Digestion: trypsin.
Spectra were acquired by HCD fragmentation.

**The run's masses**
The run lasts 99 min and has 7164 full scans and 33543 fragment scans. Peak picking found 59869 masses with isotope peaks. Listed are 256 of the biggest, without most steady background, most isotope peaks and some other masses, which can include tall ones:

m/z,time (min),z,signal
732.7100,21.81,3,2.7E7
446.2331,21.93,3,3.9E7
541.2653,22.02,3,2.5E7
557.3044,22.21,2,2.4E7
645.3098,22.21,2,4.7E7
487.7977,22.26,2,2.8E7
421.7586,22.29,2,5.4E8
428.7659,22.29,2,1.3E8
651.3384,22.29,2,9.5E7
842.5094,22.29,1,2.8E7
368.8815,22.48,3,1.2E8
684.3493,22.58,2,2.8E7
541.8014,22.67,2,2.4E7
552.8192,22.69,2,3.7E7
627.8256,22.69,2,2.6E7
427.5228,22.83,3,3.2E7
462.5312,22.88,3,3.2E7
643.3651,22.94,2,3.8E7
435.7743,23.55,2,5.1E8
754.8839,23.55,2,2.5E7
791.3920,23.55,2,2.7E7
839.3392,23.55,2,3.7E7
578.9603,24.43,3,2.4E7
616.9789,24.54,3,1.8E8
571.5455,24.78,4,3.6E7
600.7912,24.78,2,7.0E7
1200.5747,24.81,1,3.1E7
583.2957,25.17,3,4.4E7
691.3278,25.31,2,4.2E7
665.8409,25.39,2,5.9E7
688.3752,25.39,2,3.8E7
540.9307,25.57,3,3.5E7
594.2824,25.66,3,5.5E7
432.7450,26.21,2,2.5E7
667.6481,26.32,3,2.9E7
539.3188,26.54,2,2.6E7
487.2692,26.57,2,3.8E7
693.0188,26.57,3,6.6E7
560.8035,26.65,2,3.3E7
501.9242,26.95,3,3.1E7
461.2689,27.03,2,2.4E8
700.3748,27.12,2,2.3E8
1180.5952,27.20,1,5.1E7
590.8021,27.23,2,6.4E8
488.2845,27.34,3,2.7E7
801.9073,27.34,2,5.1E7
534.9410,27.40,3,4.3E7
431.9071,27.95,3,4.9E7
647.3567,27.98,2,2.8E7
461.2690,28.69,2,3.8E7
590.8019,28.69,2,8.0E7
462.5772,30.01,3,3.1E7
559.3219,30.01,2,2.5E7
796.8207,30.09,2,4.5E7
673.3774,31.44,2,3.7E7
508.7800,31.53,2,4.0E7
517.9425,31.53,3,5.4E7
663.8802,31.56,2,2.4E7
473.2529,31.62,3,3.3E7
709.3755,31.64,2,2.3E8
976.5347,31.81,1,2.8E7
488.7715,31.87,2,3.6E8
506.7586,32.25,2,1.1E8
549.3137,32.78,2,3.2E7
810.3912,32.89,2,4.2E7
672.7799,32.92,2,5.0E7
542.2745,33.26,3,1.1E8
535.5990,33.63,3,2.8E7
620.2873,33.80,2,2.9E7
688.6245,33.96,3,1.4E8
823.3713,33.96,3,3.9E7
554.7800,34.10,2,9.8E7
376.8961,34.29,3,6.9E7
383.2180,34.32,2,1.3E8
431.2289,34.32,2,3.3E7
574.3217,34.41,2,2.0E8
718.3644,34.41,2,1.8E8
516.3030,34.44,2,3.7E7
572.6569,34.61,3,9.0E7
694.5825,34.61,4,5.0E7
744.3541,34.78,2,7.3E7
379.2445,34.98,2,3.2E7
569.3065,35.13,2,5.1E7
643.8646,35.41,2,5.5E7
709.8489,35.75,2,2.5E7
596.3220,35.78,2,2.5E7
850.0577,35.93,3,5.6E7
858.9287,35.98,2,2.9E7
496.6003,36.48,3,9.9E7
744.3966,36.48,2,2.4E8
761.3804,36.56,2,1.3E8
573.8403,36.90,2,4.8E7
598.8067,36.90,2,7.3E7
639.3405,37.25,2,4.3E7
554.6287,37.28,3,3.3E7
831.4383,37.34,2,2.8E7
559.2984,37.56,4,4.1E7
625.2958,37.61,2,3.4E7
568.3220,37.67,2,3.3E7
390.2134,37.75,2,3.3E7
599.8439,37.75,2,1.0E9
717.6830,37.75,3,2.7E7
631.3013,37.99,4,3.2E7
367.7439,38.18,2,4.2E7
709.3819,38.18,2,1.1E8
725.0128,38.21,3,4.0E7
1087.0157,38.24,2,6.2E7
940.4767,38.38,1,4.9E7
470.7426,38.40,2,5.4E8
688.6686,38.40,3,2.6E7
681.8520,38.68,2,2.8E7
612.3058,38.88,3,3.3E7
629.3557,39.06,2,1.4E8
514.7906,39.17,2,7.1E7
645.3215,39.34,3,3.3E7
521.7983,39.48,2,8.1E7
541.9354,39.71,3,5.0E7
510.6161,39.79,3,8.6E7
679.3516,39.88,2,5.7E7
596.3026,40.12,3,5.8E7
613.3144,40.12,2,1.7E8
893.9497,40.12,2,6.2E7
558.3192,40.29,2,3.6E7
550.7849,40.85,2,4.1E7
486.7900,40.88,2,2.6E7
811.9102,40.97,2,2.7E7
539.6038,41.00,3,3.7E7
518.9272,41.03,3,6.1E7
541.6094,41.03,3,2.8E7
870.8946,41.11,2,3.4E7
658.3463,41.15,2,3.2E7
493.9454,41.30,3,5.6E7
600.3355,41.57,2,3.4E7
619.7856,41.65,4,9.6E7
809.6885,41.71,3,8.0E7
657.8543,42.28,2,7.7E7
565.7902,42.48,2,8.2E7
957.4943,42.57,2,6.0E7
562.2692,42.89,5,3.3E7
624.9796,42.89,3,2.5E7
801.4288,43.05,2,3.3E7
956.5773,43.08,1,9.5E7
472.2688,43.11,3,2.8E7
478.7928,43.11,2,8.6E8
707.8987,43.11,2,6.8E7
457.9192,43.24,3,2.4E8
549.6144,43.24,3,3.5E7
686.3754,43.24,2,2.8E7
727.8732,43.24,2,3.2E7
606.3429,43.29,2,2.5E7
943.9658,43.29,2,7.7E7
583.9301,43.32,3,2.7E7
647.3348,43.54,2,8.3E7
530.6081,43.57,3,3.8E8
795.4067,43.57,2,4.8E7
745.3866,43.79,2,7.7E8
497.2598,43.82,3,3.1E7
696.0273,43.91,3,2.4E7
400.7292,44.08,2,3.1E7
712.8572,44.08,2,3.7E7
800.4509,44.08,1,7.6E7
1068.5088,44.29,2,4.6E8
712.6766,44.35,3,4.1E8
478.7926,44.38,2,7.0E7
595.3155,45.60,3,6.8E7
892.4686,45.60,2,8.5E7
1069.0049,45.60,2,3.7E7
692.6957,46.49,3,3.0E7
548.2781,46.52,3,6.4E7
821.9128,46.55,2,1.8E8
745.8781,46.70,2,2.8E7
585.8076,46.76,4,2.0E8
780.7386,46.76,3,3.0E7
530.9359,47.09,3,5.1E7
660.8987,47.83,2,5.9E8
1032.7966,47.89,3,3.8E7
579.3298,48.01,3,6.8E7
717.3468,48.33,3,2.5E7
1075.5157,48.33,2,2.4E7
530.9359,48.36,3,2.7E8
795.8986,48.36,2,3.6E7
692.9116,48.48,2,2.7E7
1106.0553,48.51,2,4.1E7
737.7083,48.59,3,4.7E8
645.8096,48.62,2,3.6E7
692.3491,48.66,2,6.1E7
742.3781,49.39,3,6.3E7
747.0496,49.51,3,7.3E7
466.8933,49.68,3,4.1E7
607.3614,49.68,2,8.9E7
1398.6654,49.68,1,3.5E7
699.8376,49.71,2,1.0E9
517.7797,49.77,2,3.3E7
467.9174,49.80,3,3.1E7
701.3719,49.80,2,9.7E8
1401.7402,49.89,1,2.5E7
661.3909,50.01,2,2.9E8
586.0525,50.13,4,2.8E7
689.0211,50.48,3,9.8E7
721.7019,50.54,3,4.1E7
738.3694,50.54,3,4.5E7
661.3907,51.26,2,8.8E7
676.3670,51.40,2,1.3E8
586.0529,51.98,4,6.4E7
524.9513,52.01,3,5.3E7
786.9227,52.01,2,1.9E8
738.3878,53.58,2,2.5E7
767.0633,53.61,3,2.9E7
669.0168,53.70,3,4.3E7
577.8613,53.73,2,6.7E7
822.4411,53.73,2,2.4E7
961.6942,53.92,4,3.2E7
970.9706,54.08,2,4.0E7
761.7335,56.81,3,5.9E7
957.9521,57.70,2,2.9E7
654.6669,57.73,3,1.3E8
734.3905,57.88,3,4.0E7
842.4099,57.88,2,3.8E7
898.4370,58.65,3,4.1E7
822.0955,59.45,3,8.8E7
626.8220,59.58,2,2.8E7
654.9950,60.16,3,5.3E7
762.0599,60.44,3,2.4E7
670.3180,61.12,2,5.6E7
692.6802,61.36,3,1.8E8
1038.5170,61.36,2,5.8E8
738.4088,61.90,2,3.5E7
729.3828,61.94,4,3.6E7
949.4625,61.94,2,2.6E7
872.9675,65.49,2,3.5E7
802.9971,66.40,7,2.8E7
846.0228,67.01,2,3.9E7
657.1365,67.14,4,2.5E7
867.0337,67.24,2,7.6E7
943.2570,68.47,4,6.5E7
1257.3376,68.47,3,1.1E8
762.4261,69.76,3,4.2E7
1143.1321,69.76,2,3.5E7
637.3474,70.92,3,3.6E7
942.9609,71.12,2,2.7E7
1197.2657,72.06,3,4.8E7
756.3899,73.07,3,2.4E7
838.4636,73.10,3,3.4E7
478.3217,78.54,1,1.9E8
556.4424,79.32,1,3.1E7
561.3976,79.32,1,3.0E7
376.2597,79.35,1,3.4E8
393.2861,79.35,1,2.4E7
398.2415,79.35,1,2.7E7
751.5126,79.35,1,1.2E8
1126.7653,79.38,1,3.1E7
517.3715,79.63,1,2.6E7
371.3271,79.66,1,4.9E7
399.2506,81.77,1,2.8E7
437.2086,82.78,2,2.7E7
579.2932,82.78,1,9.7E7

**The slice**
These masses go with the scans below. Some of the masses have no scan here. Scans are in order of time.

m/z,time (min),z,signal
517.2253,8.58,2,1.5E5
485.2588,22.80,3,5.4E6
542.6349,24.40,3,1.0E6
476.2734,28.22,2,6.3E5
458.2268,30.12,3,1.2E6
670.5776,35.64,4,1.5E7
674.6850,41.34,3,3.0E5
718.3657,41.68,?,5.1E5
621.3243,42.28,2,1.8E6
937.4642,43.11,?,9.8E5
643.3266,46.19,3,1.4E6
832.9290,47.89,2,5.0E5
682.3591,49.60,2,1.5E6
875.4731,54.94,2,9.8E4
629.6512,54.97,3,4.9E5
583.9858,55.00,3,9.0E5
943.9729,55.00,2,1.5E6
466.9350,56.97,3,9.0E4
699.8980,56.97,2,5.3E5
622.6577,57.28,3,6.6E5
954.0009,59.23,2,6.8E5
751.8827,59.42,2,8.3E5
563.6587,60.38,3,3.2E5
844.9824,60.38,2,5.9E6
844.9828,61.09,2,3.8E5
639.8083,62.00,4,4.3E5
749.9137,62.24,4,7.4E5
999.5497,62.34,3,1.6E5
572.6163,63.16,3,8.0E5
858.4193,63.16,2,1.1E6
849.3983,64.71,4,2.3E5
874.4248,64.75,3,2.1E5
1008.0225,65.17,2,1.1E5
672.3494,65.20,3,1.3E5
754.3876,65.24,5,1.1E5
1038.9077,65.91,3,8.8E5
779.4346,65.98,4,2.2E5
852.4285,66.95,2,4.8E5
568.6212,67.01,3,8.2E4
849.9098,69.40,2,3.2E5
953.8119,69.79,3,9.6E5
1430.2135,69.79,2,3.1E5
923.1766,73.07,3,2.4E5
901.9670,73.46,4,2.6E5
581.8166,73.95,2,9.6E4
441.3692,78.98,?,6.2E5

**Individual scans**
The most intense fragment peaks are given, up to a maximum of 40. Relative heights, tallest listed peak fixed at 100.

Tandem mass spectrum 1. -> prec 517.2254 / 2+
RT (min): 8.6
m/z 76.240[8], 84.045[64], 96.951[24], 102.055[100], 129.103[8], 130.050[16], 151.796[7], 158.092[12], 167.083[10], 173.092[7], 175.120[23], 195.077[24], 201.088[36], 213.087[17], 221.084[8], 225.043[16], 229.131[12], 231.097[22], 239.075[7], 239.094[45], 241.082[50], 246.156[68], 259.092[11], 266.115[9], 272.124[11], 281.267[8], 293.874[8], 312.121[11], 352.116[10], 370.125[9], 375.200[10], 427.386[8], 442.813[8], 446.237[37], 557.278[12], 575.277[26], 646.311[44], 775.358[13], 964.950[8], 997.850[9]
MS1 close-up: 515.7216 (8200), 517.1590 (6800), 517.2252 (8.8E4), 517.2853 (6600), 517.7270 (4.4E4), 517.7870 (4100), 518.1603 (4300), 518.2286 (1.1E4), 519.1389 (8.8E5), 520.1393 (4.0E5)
Matched peaks:
imm. E-H2O	84.045
a(1)	102.055
y(1)-NH3	158.092
EA-CO internal	173.092
y(1)	175.120
EA internal	201.088
y(2)-NH3	229.131
a(2)	231.097
b(2)-H2O	241.082
y(2)	246.156
b(2)	259.092
AEA internal	272.124
b(3)-H2O	370.125
y(3)	375.200
y(4)	446.237
y(5)	575.277
y(6)	646.311
y(7)	775.358
First choice: EEEAEAEAR [99%]

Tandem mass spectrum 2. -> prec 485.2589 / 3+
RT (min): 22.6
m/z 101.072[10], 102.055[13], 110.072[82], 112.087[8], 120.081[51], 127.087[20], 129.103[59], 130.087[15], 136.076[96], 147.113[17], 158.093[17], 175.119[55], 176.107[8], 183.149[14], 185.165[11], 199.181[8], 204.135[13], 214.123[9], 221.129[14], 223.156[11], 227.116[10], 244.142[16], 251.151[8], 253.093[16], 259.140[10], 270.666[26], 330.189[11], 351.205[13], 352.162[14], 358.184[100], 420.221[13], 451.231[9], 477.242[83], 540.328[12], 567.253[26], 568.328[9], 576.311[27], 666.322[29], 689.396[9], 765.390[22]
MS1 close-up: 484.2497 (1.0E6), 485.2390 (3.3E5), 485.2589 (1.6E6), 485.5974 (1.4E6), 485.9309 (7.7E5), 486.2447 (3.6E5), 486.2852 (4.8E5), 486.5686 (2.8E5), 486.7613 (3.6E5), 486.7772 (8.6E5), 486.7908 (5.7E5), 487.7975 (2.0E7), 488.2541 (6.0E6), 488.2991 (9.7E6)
Matched peaks:
imm. H	110.072
imm. R-NH3	112.087
y(1)-NH3	158.093
y(1)	175.119
y(2)-NH3	259.140
VHD internal	352.162
y(4)	420.221
VHDV internal	451.231
y(5)	477.242
b(5)	567.253
y(6)	576.311
b(6)	666.322
y(7)	689.396
b(7)	765.390
First choice: NTVHDVVLVGGSTR [90%]

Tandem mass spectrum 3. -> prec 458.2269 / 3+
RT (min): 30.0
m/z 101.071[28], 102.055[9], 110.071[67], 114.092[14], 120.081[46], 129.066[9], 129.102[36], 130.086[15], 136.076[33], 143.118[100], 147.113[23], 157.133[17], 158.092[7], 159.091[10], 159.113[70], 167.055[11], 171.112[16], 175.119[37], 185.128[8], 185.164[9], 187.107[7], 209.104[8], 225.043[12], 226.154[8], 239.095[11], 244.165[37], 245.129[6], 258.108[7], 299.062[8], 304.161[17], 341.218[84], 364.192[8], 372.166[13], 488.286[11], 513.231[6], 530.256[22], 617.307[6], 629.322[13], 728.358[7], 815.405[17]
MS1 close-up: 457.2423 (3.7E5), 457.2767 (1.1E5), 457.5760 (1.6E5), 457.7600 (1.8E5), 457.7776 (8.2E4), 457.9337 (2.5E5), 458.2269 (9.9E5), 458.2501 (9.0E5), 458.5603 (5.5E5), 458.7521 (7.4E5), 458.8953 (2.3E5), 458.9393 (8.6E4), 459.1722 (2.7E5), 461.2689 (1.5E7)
Matched peaks:
imm. E	102.055
imm. H	110.071
imm. Y	136.076
y(1)-NH3	158.092
imm. W	159.091
a(2)	159.113
y(1)	175.119
b(2)	187.107
y(2)	304.161
YAH internal	372.166
y(4)-NH3	513.231
y(4)	530.256
y(5)	629.322
y(6)	815.405
First choice: SVYAHWVPEER [99%]

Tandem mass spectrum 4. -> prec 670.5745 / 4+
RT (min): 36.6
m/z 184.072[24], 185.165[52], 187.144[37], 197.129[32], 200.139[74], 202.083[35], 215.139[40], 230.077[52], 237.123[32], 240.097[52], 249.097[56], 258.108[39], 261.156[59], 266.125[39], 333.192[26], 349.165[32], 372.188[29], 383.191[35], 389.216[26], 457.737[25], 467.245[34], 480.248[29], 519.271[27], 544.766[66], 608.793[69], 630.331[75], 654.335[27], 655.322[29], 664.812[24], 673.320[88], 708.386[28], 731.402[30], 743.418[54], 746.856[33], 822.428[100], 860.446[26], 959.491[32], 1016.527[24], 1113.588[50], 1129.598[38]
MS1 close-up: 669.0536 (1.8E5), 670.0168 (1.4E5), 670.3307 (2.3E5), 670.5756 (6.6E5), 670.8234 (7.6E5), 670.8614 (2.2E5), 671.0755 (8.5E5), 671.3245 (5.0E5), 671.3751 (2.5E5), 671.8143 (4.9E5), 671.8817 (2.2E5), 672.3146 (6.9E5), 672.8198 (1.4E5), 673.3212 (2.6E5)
Matched peaks:
EQ internal	258.108
y(3)	261.156
QH internal	266.125
y(4)-NH3	372.188
y(7)-NH3++	383.191
y(4)	389.216
b(3)	467.245
b(8)++	480.248
b(9)++	544.766
b(10)++	608.793
y(6)	654.335
b(11)-NH3++	664.812
b(11)++	673.320
b(6)	708.386
b(12)++	746.856
b(7)	822.428
b(8)	959.491
First choice: RFYLAGNHEQEFLQ[Deamidated]YQHQQGGK [30%]; else RFYLAGNHEQEFLQYQ[Deamidated]HQQGGK [25%]; else RFYLAGNHEQEFLQYQHQQGGK picked at isotope +1 [20%]; else RFYLAGNHEQEFLQYQHQ[Deamidated]QGGK [20%]

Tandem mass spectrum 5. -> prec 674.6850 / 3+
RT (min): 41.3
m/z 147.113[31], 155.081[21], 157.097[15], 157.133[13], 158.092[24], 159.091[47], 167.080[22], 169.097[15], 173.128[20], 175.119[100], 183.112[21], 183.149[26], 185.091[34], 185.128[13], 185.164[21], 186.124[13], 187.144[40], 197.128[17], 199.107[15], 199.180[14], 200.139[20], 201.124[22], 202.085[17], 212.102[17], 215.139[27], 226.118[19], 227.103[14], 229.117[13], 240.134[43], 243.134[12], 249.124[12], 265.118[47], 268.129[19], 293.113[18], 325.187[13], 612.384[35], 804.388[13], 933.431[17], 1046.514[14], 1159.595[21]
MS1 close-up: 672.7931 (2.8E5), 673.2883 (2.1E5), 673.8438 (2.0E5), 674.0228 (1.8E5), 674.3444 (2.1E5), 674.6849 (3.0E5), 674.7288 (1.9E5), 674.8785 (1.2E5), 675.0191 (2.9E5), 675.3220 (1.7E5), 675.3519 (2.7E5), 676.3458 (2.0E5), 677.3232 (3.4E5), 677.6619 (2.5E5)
Matched peaks:
y(1)-NH3	158.092
y(1)	175.119
a(2)	265.118
b(2)	293.113
y(6)	804.388
y(7)	933.431
y(8)	1046.514
y(9)	1159.595
First choice: YETIEKVLLEEQEKDR [90%]

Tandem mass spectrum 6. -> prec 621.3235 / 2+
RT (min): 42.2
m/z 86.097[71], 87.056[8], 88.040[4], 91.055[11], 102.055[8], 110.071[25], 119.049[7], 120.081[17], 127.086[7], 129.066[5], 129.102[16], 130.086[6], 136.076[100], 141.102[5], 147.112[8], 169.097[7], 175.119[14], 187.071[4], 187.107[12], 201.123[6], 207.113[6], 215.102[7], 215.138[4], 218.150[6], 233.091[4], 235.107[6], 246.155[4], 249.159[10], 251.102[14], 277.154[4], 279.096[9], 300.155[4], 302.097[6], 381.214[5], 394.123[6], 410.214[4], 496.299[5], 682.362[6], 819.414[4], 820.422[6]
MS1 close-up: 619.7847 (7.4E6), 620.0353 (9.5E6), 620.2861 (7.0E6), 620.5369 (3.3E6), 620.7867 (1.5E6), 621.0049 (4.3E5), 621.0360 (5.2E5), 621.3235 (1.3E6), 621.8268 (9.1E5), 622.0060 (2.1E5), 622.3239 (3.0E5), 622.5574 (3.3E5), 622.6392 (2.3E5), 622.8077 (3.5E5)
Matched peaks:
imm. L/I	86.097
imm. D	88.040
imm. E	102.055
y(1)-H2O	129.102
y(1)-NH3	130.086
imm. Y	136.076
y(1)	147.112
GE internal	187.071
a(2)	187.107
y(2)-NH3	201.123
YA-CO internal	207.113
b(2)	215.102
y(2)	218.150
YA internal	235.107
IY-CO internal	249.159
IY internal	277.154
GEL internal	300.155
DGE internal	302.097
y(3)	381.214
First choice: VDGELIYAYAK [90%]

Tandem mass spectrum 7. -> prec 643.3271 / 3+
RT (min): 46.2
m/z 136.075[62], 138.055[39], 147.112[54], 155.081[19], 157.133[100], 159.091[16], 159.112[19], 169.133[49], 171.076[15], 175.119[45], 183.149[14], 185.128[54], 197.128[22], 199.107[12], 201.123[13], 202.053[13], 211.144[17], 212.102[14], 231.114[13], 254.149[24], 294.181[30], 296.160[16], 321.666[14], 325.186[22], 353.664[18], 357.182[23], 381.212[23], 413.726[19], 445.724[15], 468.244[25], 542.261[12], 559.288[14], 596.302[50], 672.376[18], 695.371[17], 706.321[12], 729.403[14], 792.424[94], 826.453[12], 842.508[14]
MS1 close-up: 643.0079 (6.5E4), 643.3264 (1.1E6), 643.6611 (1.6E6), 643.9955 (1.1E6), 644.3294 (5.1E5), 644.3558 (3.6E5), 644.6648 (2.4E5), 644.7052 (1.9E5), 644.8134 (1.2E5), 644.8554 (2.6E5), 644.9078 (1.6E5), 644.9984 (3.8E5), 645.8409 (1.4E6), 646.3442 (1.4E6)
Matched peaks:
y(1)	147.112
a(2)	157.133
PV-CO internal	169.133
LP-CO internal	183.149
b(2)	185.128
PV internal	197.128
LP internal	211.144
PVG internal	254.149
y(2)	294.181
PVGA internal	325.186
y(3)	381.212
y(4)	468.244
y(6)	596.302
y(7)	695.371
y(8)	792.424
First choice: LAMQE[Carbamidomethyl]FM[Oxidation]VLPVGASSFK [20%]; else LAM[Carbamidomethyl]QEFM[Oxidation]VLPVGASSFK [10%]

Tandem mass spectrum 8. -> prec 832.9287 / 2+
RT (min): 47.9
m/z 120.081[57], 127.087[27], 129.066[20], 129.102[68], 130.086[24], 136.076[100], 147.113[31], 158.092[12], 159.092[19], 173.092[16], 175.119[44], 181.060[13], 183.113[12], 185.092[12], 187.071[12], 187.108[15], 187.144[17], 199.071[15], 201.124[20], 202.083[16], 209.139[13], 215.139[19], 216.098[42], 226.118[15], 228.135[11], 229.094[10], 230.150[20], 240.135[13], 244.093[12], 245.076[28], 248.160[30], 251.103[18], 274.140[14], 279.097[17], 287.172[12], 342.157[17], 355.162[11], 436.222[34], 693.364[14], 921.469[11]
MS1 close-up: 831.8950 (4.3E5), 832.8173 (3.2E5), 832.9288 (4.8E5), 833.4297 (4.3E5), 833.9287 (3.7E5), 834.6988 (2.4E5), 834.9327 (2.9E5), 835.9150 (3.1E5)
Matched peaks:
y(1)-H2O	129.102
y(1)-NH3	130.086
y(1)	147.113
b(2)-NH3	199.071
b(2)	216.098
GIG internal	228.135
y(2)-H2O	230.150
y(2)	248.160
y(4)	436.222
y(7)	693.364
y(9)	921.469
First choice: TNNSLTIIDSGIGMTK [50%]; else TNNTLSIIDSGIGMTK [30%]

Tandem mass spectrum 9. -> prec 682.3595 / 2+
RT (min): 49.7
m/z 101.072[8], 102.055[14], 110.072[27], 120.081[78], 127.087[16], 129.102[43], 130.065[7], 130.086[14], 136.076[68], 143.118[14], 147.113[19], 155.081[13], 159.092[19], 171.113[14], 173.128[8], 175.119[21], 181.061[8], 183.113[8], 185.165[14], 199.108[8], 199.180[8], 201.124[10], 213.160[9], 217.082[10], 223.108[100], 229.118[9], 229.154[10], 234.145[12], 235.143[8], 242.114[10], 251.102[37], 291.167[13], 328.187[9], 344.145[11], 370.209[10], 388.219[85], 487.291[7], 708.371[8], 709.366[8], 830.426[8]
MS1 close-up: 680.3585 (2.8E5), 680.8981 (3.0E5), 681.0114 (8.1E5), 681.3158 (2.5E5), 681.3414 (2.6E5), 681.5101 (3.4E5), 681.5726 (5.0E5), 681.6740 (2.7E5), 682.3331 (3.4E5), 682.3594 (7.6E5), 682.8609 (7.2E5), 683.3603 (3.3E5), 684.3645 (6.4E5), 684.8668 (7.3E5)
Matched peaks:
PG-CO internal	127.087
y(1)-H2O	129.102
y(1)-NH3	130.086
imm. Y	136.076
LG-CO internal	143.118
y(1)	147.113
PG internal	155.081
LG internal	171.113
ID-CO internal	201.124
a(2)	223.108
ID internal	229.118
y(2)	234.145
PGS internal	242.114
b(2)	251.102
y(3)	291.167
IDD internal	344.145
y(4)-H2O	370.209
y(4)	388.219
y(5)	487.291
y(8)	830.426
First choice: SYLGIIDDVPGSK [99%]

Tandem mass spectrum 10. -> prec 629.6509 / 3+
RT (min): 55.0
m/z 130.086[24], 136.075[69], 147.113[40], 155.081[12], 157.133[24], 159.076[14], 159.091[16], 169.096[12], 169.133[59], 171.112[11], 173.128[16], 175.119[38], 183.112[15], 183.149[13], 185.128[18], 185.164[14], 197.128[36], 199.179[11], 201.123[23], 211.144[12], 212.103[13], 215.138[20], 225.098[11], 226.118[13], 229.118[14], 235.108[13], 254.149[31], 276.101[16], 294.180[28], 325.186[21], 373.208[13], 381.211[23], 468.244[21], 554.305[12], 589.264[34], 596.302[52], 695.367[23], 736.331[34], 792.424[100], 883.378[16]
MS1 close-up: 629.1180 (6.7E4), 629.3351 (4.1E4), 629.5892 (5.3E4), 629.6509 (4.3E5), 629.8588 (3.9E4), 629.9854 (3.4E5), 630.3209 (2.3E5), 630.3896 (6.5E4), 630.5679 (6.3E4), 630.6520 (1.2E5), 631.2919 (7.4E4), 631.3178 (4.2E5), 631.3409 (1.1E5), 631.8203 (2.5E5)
Matched peaks:
y(1)-NH3	130.086
y(1)	147.113
a(2)	157.133
AS internal	159.076
PV-CO internal	169.133
LP-CO internal	183.149
b(2)	185.128
PV internal	197.128
LP internal	211.144
SF internal	235.108
PVG internal	254.149
M[Oxidation]Q internal	276.101
y(2)	294.180
PVGA internal	325.186
y(3)	381.211
y(4)	468.244
b(5)	589.264
y(6)	596.302
y(7)	695.367
b(6)	736.331
y(8)	792.424
First choice: LAM[Oxidation]QEFM[Oxidation]VLPVGASSFK [99%]

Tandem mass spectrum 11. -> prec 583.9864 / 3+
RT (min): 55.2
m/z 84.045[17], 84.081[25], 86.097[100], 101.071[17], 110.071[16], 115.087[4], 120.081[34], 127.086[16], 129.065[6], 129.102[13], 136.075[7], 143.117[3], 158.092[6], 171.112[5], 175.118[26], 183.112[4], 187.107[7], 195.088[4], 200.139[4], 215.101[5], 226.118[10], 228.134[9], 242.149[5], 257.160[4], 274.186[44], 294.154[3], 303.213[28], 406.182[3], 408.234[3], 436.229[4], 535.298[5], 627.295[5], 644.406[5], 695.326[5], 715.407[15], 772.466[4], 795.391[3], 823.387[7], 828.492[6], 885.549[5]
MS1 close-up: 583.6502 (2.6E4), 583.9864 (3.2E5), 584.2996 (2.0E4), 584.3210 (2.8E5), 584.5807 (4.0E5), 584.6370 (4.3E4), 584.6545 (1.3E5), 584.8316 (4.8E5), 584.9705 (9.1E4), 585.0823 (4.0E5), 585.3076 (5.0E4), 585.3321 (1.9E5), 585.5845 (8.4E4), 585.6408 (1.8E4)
Matched peaks:
imm. Q-NH3	84.045
imm. L/I	86.097
a(2)	101.071
imm. H	110.071
b(2)	129.065
IG-CO internal	143.117
y(1)-NH3	158.092
IG internal	171.112
y(1)	175.118
VD-CO internal	187.107
GH internal	195.088
QV-CO internal	200.139
VD internal	215.101
QV internal	228.134
b(3)	242.149
y(2)-NH3	257.160
y(2)	274.186
GHV internal	294.154
a(5)	408.234
b(5)	436.229
b(6)	535.298
b(7)	695.326
y(7)	715.407
a(8)	795.391
b(8)	823.387
y(8)	828.492
First choice: GAIGHVC[Carbamidomethyl]QVIGAVVDVR [99%]

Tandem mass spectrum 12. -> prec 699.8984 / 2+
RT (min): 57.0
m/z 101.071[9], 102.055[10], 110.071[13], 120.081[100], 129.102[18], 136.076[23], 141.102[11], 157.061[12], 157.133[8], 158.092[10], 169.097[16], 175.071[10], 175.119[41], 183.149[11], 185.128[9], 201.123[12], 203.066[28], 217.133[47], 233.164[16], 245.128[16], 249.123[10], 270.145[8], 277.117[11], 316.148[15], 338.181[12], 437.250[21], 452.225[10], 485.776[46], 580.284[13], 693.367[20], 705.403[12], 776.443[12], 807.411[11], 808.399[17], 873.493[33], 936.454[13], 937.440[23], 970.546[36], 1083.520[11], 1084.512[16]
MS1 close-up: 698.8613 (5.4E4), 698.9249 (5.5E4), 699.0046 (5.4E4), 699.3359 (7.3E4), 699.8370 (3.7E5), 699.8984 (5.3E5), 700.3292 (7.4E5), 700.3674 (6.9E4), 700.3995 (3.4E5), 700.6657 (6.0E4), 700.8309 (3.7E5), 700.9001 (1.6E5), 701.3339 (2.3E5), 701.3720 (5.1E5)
Matched peaks:
imm. Q	101.071
imm. F	120.081
AP-CO internal	141.102
a(2)	157.133
y(1)-NH3	158.092
AP internal	169.097
y(1)	175.119
b(2)	185.128
PF-CO internal	217.133
PF internal	245.128
y(8)++	437.250
y(9)++	485.776
y(6)	705.403
y(7)	776.443
y(8)	873.493
y(9)	970.546
First choice: IAPFPPAFQAIAR [99%]

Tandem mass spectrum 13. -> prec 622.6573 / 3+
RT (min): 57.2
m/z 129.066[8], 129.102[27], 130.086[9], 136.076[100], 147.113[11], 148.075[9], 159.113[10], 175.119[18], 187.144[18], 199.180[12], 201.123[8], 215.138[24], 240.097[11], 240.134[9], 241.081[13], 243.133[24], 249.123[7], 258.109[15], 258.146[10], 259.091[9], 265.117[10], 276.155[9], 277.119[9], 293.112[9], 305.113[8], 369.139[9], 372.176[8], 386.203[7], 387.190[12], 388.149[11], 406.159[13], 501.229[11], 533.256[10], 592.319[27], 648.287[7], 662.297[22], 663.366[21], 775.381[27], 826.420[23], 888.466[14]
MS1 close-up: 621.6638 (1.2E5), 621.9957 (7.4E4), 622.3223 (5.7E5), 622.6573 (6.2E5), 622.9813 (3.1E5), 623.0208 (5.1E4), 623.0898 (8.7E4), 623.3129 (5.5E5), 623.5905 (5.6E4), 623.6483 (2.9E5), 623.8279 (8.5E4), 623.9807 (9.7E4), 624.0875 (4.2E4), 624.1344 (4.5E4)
Matched peaks:
y(1)-H2O	129.102
y(1)-NH3	130.086
y(1)	147.113
b(2)-H2O	240.097
b(2)-NH3	241.081
b(2)	258.109
y(2)-H2O	258.146
y(2)	276.155
First choice: QELEVAHKEVAELNQ[Deamidated]K [50%]

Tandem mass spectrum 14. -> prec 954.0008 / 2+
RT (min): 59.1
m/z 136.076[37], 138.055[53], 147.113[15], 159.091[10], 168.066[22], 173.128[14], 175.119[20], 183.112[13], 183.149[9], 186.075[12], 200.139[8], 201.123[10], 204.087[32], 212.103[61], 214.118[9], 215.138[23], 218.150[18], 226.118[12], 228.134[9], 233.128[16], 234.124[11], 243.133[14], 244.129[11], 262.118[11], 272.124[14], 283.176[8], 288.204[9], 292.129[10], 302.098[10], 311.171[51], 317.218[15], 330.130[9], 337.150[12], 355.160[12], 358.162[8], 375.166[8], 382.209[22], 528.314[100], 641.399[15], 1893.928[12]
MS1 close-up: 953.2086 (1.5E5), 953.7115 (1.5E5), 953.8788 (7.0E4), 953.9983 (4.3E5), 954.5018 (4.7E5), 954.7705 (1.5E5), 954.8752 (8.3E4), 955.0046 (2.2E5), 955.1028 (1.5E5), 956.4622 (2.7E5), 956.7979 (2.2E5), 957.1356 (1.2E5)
Matched peaks:
imm. Y	136.076
y(1)	147.113
y(2)-H2O	200.139
y(2)-NH3	201.123
a(2)	215.138
y(2)	218.150
b(2)	243.133
DGV internal	272.124
EDG internal	302.098
PNV internal	311.171
y(3)	317.218
b(3)	358.162
PNVA internal	382.209
y(5)	528.314
y(6)	641.399
First choice: LEDGVNFYQTVIPNVAK [90%]

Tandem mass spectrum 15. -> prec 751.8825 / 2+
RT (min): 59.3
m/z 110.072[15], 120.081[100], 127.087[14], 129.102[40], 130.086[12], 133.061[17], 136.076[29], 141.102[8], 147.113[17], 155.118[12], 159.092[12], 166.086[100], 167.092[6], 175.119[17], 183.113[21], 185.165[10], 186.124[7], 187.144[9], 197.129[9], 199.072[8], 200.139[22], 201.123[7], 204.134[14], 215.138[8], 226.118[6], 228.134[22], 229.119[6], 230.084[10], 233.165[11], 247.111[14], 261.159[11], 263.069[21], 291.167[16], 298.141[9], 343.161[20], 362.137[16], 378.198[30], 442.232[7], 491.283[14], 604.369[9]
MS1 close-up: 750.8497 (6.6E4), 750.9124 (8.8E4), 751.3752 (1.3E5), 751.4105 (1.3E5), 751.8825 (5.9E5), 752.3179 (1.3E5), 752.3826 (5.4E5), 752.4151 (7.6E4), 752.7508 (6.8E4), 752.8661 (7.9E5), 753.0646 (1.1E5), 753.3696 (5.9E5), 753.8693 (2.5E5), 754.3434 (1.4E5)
Matched peaks:
imm. F	120.081
y(1)-H2O	129.102
y(1)-NH3	130.086
y(1)	147.113
b(2)-CH4SO	183.113
y(2)-H2O	186.124
y(2)	204.134
b(2)	247.111
y(3)	291.167
b(3)-CH4SO	298.141
b(3)	362.137
y(4)	378.198
y(5)	491.283
y(6)	604.369
First choice: VM[Oxidation]DFGSVFLLSSGK [99%]

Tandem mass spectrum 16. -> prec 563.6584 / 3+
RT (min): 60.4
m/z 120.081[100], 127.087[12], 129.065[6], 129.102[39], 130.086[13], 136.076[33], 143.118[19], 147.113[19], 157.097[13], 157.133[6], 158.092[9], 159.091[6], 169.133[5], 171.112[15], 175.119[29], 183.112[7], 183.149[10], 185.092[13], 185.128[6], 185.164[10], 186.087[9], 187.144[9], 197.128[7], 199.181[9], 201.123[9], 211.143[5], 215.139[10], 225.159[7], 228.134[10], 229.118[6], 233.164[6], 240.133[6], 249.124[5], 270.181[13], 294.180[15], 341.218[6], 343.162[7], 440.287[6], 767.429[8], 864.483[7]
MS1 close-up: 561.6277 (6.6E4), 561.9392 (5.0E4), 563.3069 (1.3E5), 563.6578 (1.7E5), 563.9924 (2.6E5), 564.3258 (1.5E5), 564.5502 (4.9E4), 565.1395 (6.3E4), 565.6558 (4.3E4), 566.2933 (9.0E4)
Matched peaks:
imm. F	120.081
a(2)	129.102
y(1)-NH3	130.086
GL-CO internal	143.118
y(1)	147.113
b(2)	157.097
AL-CO internal	157.133
GQ-CO internal	158.092
GL internal	171.112
SP internal	185.092
AL internal	185.128
GQ internal	186.087
GLG internal	228.134
b(3)	270.181
y(2)	294.180
GLIG internal	341.218
b(5)	440.287
y(7)	767.429
y(8)	864.483
First choice: VGLIGLGQSPSTTALFK [90%]

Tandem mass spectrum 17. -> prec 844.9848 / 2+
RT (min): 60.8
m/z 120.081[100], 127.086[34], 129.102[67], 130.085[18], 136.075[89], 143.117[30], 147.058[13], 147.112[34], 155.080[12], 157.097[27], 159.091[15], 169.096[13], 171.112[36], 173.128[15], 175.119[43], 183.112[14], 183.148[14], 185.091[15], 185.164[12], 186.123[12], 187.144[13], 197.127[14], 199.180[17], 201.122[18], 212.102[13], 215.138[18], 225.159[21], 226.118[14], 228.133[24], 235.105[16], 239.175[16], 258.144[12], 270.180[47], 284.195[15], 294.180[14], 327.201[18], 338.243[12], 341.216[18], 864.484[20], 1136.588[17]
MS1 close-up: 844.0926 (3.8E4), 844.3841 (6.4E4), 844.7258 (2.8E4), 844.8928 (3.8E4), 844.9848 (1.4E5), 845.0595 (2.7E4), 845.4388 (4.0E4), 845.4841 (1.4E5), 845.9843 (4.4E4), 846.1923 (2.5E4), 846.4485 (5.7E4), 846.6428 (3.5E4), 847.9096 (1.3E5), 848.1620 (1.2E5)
Same neutral mass as scan 16, in a different charge state and at about the same time. The peaks in common include that scan's b(2), b(3), y(1), y(2) and y(8).
Matched peaks:
imm. F	120.081
a(2)	129.102
y(1)-NH3	130.085
y(1)	147.112
b(2)	157.097
GLG internal	228.133
b(3)	270.180
GLI internal	284.195
y(2)	294.180
GLIG internal	341.216
y(8)	864.484
y(11)	1136.588
First choice: VGLIGLGQSPSTTALFK [90%]

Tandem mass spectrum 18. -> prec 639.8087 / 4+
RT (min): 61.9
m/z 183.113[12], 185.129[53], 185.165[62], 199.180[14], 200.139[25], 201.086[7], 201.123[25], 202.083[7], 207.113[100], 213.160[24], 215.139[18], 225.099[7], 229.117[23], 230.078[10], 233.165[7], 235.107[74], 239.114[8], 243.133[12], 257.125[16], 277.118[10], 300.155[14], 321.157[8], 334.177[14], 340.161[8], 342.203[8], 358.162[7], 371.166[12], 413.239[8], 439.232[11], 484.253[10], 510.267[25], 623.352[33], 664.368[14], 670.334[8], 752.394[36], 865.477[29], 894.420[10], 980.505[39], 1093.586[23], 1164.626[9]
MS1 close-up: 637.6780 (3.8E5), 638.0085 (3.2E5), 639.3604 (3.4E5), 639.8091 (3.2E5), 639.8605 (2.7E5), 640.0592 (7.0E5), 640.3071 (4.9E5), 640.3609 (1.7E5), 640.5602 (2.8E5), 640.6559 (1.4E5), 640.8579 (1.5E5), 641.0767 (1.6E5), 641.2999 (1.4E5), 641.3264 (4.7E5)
Matched peaks:
a(2)	207.113
b(2)	235.107
y(2)-H2O	239.114
y(2)	257.125
b(3)	334.177
y(3)	371.166
y(4)	484.253
y(5)	670.334
y(7)	894.420
First choice: AYVIVNDSC[Carbamidomethyl]YHQLVSHWLNTH [90%]

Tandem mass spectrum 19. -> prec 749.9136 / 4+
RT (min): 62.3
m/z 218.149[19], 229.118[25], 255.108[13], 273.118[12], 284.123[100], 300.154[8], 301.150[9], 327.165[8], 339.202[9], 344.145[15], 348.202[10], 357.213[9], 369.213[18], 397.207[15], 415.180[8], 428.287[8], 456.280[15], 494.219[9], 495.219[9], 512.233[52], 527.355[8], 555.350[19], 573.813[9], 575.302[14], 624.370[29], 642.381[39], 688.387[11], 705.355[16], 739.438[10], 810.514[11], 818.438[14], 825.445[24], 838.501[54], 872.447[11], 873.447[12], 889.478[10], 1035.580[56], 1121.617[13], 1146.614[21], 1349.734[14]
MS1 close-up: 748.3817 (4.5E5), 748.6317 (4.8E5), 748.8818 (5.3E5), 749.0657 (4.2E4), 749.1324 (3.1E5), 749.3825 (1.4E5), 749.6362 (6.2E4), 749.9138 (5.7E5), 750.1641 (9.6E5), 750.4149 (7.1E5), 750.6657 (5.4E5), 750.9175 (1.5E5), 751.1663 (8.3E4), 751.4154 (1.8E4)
Matched peaks:
y(2)	218.149
LD internal	229.118
ANS-H2O internal	255.108
ANS internal	273.118
PAD internal	284.123
ADI internal	300.154
NSV internal	301.150
b(3)-H2O	339.202
DID internal	344.145
PIH internal	348.202
b(3)	357.213
PADI internal	397.207
ADID internal	415.180
a(4)	428.287
b(4)	456.280
HIDE internal	495.219
PADID internal	512.233
a(5)	527.355
b(5)	555.350
y(10)-NH3++	573.813
y(5)	575.302
b(6)-H2O	624.370
b(6)	642.381
y(6)	688.387
PIHIDE internal	705.355
b(7)	739.438
y(7)	825.445
b(8)	838.501
y(16)-NH3++	873.447
b(25)+++	889.478
y(9)	1035.580
b(11)	1121.617
y(10)-NH3	1146.614
b(13)	1349.734
First choice: KLDVVSPVPADIDIANSVQPIHIDEIAK [99%]

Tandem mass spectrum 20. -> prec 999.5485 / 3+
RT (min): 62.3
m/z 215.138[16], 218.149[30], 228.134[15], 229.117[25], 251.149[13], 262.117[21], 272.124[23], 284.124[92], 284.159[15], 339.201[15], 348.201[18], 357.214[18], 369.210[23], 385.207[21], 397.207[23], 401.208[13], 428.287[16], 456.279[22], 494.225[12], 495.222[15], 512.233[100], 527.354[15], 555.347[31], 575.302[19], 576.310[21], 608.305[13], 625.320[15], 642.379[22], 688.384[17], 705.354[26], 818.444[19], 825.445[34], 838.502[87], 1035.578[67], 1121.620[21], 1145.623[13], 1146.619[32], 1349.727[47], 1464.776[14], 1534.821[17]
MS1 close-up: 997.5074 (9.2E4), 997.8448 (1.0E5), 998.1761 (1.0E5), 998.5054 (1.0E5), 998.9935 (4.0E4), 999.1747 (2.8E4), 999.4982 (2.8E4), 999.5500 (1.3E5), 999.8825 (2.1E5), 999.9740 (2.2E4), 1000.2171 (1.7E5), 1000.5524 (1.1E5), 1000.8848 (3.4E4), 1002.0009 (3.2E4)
Same neutral mass as scan 19, in a different charge state and at about the same time. The peaks in common include that scan's b(8), b(11), b(13), y(2), y(5), y(6), y(7) and y(9).
Matched peaks:
y(2)	218.149
VQ internal	228.134
LD internal	229.117
IH internal	251.149
PAD internal	284.124
VSP internal	284.159
b(3)-H2O	339.201
PIH internal	348.201
b(3)	357.214
PADI internal	397.207
a(4)	428.287
b(4)	456.279
HIDE internal	495.222
PADID internal	512.233
a(5)	527.354
b(5)	555.347
y(5)	575.302
PIHID internal	576.310
PADIDI internal	625.320
b(6)	642.379
y(6)	688.384
PIHIDE internal	705.354
y(7)	825.445
b(8)	838.502
y(9)	1035.578
b(11)	1121.620
y(10)-H2O	1145.623
y(10)-NH3	1146.619
b(13)	1349.727
y(14)	1534.821
First choice: KLDVVSPVPADIDIANSVQPIHIDEIAK [90%]

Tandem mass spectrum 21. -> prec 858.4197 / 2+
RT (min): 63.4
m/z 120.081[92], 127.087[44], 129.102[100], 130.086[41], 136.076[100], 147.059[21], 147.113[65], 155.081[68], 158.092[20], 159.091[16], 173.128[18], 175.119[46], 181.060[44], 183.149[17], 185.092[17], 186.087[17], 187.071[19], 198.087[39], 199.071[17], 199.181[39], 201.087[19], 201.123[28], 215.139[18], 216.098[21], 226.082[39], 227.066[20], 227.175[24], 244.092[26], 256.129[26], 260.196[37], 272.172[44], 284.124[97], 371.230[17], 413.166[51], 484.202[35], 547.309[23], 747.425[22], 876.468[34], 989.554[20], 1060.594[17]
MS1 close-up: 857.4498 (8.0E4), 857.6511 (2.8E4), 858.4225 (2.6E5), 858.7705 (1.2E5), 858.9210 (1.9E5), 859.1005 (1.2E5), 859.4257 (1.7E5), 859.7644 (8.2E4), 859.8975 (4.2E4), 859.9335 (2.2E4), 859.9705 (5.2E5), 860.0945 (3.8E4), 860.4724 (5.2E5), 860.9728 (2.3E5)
Matched peaks:
y(1)-H2O	129.102
y(1)-NH3	130.086
y(1)	147.113
a(2)	216.098
b(2)-H2O	226.082
b(2)-NH3	227.066
b(2)	244.092
y(2)	260.196
PGE internal	284.124
y(3)-H2O	371.230
PGEE internal	413.166
PGEEA internal	484.202
y(5)	547.309
y(7)	747.425
y(8)	876.468
y(9)	989.554
y(10)	1060.594
First choice: QDPGEEAIESLSAELK [99%]

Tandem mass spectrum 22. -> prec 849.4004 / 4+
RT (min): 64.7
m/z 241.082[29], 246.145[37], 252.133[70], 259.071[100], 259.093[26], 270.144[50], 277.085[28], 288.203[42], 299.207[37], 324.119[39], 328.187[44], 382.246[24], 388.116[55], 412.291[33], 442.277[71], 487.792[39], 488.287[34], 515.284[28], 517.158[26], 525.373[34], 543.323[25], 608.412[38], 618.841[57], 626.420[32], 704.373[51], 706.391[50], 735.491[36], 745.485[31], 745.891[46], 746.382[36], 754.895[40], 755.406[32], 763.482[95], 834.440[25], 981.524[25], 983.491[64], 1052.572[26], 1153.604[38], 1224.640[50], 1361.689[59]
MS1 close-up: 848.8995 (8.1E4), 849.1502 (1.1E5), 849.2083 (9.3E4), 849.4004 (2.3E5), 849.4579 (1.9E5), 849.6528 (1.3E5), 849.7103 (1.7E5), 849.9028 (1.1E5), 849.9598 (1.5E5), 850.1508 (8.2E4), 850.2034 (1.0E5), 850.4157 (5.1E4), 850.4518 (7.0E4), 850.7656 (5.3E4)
Matched peaks:
b(2)-H2O	259.071
b(2)	277.085
b(3)-H2O	388.116
y(4)	442.277
b(4)-H2O	517.158
y(5)	543.323
y(6)	706.391
y(7)	834.440
y(8)	981.524
y(9)	1052.572
y(10)	1153.604
y(11)	1224.640
y(12)	1361.689
First choice: EM[Oxidation]EEVEGQTEEVIFDHLHATAFQYTPLGR picked at isotope +2 [90%]

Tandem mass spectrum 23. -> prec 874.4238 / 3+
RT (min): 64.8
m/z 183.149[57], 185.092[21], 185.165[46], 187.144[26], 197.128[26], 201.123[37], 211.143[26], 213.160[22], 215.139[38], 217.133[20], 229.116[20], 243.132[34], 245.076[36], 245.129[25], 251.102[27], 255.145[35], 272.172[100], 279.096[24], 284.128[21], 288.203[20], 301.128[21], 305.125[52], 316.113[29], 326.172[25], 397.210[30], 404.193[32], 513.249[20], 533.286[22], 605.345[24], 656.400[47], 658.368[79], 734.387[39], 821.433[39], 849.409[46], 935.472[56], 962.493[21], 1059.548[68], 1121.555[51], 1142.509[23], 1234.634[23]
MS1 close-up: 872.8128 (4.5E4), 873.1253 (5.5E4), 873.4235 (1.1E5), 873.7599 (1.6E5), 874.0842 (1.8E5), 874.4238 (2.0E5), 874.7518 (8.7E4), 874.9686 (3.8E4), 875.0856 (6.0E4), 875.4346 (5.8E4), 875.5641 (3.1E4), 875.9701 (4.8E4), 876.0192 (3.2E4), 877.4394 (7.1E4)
Matched peaks:
y(2)-NH3	255.145
y(2)	272.172
PID internal	326.172
DAPI internal	397.210
b(6)-H2O	513.249
y(5)	605.345
y(6)	734.387
y(7)	849.409
y(8)	962.493
y(9)	1059.548
First choice: TAGGPFITTSYDYDAPIDEYGLPR picked at isotope +2 [90%]

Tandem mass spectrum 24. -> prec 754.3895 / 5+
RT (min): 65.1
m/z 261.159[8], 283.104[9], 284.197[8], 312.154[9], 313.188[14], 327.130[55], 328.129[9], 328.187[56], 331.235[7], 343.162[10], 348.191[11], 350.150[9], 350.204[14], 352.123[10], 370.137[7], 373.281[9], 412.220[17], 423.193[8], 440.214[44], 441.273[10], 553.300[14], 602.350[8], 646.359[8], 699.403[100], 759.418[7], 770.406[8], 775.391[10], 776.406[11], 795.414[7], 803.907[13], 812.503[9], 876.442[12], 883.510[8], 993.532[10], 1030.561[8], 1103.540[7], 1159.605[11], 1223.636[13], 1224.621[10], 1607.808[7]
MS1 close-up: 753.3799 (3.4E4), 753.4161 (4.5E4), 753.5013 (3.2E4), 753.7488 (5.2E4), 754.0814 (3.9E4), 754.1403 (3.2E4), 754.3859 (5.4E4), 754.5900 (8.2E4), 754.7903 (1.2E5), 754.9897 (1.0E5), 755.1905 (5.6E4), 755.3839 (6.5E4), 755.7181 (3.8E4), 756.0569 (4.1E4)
Matched peaks:
PSK internal	313.188
PND internal	327.130
NDL internal	343.162
b(3)	348.191
y(6)++	350.204
y(3)	373.281
b(7)++	412.220
LPND internal	440.214
PNDLI internal	553.300
y(5)	602.350
PSKYAV internal	646.359
y(6)	699.403
b(9)	993.532
First choice: SFLPSKYAVEMSSAVYK[Carbamidomethyl]YWVFTDQALPNDLIK [20%]; else SFLPSKYAVEM[Carbamidomethyl]SSAVYKYWVFTDQALPNDLIK [5%]

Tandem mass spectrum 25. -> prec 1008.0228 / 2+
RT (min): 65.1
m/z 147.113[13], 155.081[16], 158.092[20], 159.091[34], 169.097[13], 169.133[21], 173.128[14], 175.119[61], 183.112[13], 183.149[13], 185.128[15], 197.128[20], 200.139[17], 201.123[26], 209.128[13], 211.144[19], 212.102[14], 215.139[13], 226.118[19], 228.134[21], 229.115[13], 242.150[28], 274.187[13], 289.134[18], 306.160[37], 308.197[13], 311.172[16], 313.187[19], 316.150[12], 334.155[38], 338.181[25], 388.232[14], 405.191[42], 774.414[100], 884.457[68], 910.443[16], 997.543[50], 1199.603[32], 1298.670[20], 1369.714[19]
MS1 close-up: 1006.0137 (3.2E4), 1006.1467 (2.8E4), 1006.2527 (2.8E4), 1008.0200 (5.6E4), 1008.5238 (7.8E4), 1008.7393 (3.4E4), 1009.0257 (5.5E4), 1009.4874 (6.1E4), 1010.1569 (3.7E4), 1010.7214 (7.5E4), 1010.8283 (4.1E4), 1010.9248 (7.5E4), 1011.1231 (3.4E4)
Matched peaks:
PG internal	155.081
y(1)-NH3	158.092
imm. W	159.091
y(1)	175.119
IP-CO internal	183.149
AL internal	185.128
IP internal	211.144
LQ internal	242.150
y(2)	274.187
a(2)	306.160
ALQ internal	313.187
SDI internal	316.150
b(2)	334.155
y(3)	388.232
b(3)	405.191
y(8)	884.457
y(9)	997.543
y(11)	1199.603
y(12)	1298.670
y(13)	1369.714
First choice: WFALQAVSDIPGNVENVR [99%]

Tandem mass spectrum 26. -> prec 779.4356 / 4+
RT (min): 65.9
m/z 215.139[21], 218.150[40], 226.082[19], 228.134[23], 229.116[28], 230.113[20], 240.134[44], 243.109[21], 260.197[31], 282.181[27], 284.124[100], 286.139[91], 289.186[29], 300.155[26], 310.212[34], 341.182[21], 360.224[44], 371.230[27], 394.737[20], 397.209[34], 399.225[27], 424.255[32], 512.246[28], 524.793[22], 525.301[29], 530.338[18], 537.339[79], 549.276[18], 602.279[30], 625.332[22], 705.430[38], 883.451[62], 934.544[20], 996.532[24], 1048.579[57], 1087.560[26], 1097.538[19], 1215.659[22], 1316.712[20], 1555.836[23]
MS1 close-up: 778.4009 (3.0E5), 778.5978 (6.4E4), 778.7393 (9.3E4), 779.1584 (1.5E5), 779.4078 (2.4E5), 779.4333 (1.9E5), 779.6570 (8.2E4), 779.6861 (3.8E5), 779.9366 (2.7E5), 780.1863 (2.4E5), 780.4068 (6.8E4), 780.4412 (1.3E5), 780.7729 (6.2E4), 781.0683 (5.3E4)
Matched peaks:
y(2)	218.150
PAA internal	240.134
IPA internal	282.181
IGD internal	286.139
y(3)	289.186
b(3)	310.212
PAAT internal	341.182
y(4)	360.224
DIPA internal	397.209
IIGD internal	399.225
PVIN internal	424.255
PATQN internal	512.246
b(5)	537.339
PATQNI internal	625.332
b(7)	705.430
b(9)	934.544
b(10)	1048.579
y(11)	1087.560
y(12)	1215.659
y(13)	1316.712
y(16)	1555.836
First choice: IPVINPATQNIIGDIPAATKEDVDVAVAAAK [90%]

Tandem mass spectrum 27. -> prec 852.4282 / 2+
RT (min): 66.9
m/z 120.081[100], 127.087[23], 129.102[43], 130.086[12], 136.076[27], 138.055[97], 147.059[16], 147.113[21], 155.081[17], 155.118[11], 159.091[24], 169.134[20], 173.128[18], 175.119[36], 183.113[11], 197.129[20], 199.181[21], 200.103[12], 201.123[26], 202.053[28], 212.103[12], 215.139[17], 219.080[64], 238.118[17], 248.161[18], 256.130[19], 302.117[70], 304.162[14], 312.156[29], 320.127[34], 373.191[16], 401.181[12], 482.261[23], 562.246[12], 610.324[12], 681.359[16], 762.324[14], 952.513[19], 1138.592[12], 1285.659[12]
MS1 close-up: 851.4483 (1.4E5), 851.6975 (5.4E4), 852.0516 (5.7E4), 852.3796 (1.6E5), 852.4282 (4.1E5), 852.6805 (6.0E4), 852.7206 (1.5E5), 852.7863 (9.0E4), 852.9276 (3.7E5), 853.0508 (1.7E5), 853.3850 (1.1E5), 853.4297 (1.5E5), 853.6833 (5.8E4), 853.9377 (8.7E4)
Matched peaks:
imm. F	120.081
y(1)-H2O	129.102
y(1)-NH3	130.086
y(1)	147.113
b(2)-CH4SO	155.081
imm. W	159.091
TV-CO internal	173.128
TV-H2O internal	183.113
AQ internal	200.103
TV internal	201.123
b(2)	219.080
y(2)	248.161
b(3)-CH4SO	256.130
b(3)-H2O	302.117
b(3)	320.127
b(4)-H2O	401.181
y(4)	482.261
y(5)	610.324
y(6)	681.359
y(9)	952.513
y(10)	1138.592
y(11)	1285.659
First choice: AM[Oxidation]TVFWSALAQSFTK [99%]

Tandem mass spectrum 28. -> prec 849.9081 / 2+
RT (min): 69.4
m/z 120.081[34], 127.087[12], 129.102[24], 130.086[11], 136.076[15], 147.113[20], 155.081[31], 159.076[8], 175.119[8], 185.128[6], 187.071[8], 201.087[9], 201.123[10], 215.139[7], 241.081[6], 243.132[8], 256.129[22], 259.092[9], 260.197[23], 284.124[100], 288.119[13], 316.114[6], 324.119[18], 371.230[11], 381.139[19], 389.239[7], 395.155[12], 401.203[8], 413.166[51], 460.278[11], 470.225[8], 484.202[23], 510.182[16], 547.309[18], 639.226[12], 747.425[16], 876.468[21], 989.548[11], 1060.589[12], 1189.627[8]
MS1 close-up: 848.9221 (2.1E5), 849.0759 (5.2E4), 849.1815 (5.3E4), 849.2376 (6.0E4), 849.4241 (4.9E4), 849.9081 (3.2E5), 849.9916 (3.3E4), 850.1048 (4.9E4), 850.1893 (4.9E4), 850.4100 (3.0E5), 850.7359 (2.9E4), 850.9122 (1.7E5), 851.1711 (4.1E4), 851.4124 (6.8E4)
Compared with scan 21, the neutral mass is about 17.02 Da lighter. The peaks in common include scan 21's y(1), y(2), y(5), y(7), y(8), y(9) and y(10).
Matched peaks:
y(1)-H2O	129.102
y(1)-NH3	130.086
y(1)	147.113
y(2)	260.197
PGE internal	284.124
SAE internal	288.119
GEE internal	316.114
b(3)	324.119
y(3)-H2O	371.230
b(4)	381.139
y(3)	389.239
AIES internal	401.203
PGEE internal	413.166
y(4)	460.278
PGEEA internal	484.202
b(5)	510.182
y(5)	547.309
b(6)	639.226
y(7)	747.425
y(8)	876.468
y(9)	989.548
y(10)	1060.589
y(11)	1189.627
First choice: [Gln->pyro-Glu]-QDPGEEAIESLSAELK [99%]

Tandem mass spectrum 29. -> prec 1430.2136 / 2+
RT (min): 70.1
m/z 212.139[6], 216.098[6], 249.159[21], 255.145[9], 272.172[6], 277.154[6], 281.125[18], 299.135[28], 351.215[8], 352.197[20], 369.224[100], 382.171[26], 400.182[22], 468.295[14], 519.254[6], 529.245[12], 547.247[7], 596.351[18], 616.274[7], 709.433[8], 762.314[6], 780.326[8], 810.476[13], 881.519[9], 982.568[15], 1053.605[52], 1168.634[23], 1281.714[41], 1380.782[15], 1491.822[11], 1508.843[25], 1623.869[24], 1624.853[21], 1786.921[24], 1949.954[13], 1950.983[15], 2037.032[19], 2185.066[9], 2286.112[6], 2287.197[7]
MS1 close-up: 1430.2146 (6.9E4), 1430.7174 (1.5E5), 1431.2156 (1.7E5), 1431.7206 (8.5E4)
Matched peaks:
NT internal	216.098
a(2)	249.159
y(2)-NH3	255.145
y(2)	272.172
b(2)	277.154
PSN-H2O internal	281.125
PSN internal	299.135
y(3)-H2O	351.215
y(3)-NH3	352.197
y(3)	369.224
PSNT internal	400.182
y(4)	468.295
PSNTF internal	547.247
y(6)	596.351
y(7)	709.433
y(8)	810.476
y(9)	881.519
y(10)	982.568
y(11)	1053.605
y(12)	1168.634
y(13)	1281.714
y(14)	1380.782
y(15)-NH3	1491.822
y(15)	1508.843
y(16)	1623.869
y(17)	1786.921
y(19)	2037.032
First choice: YIPSNTFSYYDQVLDATATLGAVPPR [99%]

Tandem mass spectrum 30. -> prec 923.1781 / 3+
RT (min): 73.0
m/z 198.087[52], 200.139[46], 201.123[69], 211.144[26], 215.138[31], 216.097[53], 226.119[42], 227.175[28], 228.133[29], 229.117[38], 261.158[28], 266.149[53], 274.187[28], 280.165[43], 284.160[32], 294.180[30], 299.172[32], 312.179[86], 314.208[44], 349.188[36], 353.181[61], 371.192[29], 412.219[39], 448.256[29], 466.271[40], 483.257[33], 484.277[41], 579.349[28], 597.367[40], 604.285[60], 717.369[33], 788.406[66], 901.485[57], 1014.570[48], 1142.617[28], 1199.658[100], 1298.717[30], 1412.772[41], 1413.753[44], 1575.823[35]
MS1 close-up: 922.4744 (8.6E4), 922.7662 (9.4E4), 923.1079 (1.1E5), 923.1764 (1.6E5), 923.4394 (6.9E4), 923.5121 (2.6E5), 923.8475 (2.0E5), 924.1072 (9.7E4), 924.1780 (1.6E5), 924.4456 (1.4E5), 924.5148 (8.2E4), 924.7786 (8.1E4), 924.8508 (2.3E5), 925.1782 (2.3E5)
Matched peaks:
LN-CO internal	200.139
SL internal	201.123
LP internal	211.144
LL internal	227.175
LN internal	228.133
b(3)-H2O	266.149
b(3)	284.160
LNA internal	299.172
y(2)	312.179
SLL internal	314.208
b(4)-H2O	353.181
b(4)	371.192
PSLN internal	412.219
b(5)-H2O	466.271
PSLNA internal	483.257
b(5)	484.277
b(6)-H2O	579.349
b(6)	597.367
y(4)	604.285
y(5)	717.369
y(6)	788.406
y(7)	901.485
y(8)	1014.570
y(9)	1142.617
y(10)	1199.658
y(11)	1298.717
y(12)	1412.772
y(13)	1575.823
First choice: PSVSLLLPSLNAYNVGQLLAIYEHR [99%]

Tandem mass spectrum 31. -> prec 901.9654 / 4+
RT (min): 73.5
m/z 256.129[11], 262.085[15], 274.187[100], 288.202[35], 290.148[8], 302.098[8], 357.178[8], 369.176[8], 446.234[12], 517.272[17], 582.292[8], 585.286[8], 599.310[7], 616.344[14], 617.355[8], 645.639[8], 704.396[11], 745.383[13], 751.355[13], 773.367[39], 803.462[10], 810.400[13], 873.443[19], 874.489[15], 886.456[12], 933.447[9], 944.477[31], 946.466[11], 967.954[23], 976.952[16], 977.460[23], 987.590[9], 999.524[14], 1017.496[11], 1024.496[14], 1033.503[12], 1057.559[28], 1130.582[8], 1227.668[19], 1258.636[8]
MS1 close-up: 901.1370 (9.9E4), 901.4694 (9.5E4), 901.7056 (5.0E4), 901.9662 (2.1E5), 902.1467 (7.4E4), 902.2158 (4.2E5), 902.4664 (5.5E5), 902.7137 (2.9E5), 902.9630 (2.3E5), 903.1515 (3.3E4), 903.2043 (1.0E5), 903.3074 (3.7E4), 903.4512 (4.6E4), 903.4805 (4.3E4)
Matched peaks:
b(2)	262.085
y(2)	274.187
QEV internal	357.178
y(4)	446.234
y(5)	517.272
y(6)-NH3	599.310
y(6)	616.344
y(7)	745.383
b(7)-H2O	751.355
y(8)	873.443
b(17)++	933.447
y(9)	944.477
b(18)-H2O++	967.954
b(18)++	976.952
b(18)++ isotope	977.460
b(19)-H2O++	1024.496
b(19)++	1033.503
y(10)	1057.559
y(12)	1227.668
First choice: NM[Oxidation]SVIAHVDHGK[Carbamyl]STLTDSLVAAAGIIAQEVAGDVR [30%]

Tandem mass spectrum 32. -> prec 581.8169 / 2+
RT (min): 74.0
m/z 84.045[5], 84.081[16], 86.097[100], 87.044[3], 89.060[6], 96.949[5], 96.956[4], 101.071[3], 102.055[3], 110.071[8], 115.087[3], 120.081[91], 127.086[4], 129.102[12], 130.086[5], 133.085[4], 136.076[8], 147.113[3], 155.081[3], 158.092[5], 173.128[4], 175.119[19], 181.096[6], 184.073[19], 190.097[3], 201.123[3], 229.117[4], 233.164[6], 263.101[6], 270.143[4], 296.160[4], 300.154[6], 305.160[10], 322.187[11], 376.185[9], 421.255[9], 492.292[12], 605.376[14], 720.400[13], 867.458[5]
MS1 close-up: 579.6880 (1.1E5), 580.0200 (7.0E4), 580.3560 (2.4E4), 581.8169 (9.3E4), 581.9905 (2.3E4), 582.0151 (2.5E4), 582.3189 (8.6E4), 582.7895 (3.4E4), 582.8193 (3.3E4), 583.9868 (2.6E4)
Matched peaks:
a(1)	84.045
imm. L/I	86.097
imm. Q	101.071
imm. F	120.081
a(2)	155.081
y(1)-NH3	158.092
y(1)	175.119
DL-CO internal	201.123
DL internal	229.117
FD internal	263.101
b(3)	296.160
DLA internal	300.154
y(2)-NH3	305.160
y(2)	322.187
LFD internal	376.185
y(3)	421.255
y(4)	492.292
y(5)	605.376
y(6)	720.400
First choice: [Gln->pyro-Glu]-QALFDLAVFR [99%]

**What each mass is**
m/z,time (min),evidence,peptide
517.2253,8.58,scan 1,EEEAEAEAR
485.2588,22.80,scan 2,NTVHDVVLVGGSTR
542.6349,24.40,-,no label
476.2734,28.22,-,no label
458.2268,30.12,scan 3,SVYAHWVPEER
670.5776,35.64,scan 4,RFYLAGNHEQEFLQ[Deamidated]YQHQQGGK (modification uncertain)
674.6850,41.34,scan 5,YETIEKVLLEEQEKDR
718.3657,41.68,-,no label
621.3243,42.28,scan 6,VDGELIYAYAK
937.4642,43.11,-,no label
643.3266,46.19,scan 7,LAMQE[Carbamidomethyl]FM[Oxidation]VLPVGASSFK (only a guess)
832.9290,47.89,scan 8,TNNSLTIIDSGIGMTK (uncertain)
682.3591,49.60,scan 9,SYLGIIDDVPGSK
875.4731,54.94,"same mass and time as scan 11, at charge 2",GAIGHVC[Carbamidomethyl]QVIGAVVDVR
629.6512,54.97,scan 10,LAM[Oxidation]QEFM[Oxidation]VLPVGASSFK
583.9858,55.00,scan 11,GAIGHVC[Carbamidomethyl]QVIGAVVDVR
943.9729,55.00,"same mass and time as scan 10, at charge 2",LAM[Oxidation]QEFM[Oxidation]VLPVGASSFK
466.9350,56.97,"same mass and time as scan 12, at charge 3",IAPFPPAFQAIAR
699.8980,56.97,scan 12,IAPFPPAFQAIAR
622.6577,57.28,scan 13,QELEVAHKEVAELNQ[Deamidated]K (uncertain)
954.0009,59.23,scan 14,LEDGVNFYQTVIPNVAK
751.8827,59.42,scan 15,VM[Oxidation]DFGSVFLLSSGK
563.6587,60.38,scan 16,VGLIGLGQSPSTTALFK
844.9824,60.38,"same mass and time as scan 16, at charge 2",VGLIGLGQSPSTTALFK
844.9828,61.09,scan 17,VGLIGLGQSPSTTALFK
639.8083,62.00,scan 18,AYVIVNDSC[Carbamidomethyl]YHQLVSHWLNTH
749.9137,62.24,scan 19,KLDVVSPVPADIDIANSVQPIHIDEIAK
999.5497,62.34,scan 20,KLDVVSPVPADIDIANSVQPIHIDEIAK
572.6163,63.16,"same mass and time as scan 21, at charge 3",QDPGEEAIESLSAELK
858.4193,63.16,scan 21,QDPGEEAIESLSAELK
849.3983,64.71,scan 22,EM[Oxidation]EEVEGQTEEVIFDHLHATAFQYTPLGR picked at isotope +2
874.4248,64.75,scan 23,TAGGPFITTSYDYDAPIDEYGLPR picked at isotope +2
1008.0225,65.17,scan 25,WFALQAVSDIPGNVENVR
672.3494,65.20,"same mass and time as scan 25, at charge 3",WFALQAVSDIPGNVENVR
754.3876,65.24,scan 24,SFLPSKYAVEMSSAVYK[Carbamidomethyl]YWVFTDQALPNDLIK (only a guess)
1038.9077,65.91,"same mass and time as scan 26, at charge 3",IPVINPATQNIIGDIPAATKEDVDVAVAAAK
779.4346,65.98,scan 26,IPVINPATQNIIGDIPAATKEDVDVAVAAAK
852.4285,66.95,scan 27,AM[Oxidation]TVFWSALAQSFTK
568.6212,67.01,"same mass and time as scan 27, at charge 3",AM[Oxidation]TVFWSALAQSFTK
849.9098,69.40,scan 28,[Gln->pyro-Glu]-QDPGEEAIESLSAELK
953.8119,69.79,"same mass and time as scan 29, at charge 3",YIPSNTFSYYDQVLDATATLGAVPPR
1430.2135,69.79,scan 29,YIPSNTFSYYDQVLDATATLGAVPPR
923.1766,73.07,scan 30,PSVSLLLPSLNAYNVGQLLAIYEHR
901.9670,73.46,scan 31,NM[Oxidation]SVIAHVDHGK[Carbamyl]STLTDSLVAAAGIIAQEVAGDVR (only a guess)
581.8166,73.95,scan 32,[Gln->pyro-Glu]-QALFDLAVFR
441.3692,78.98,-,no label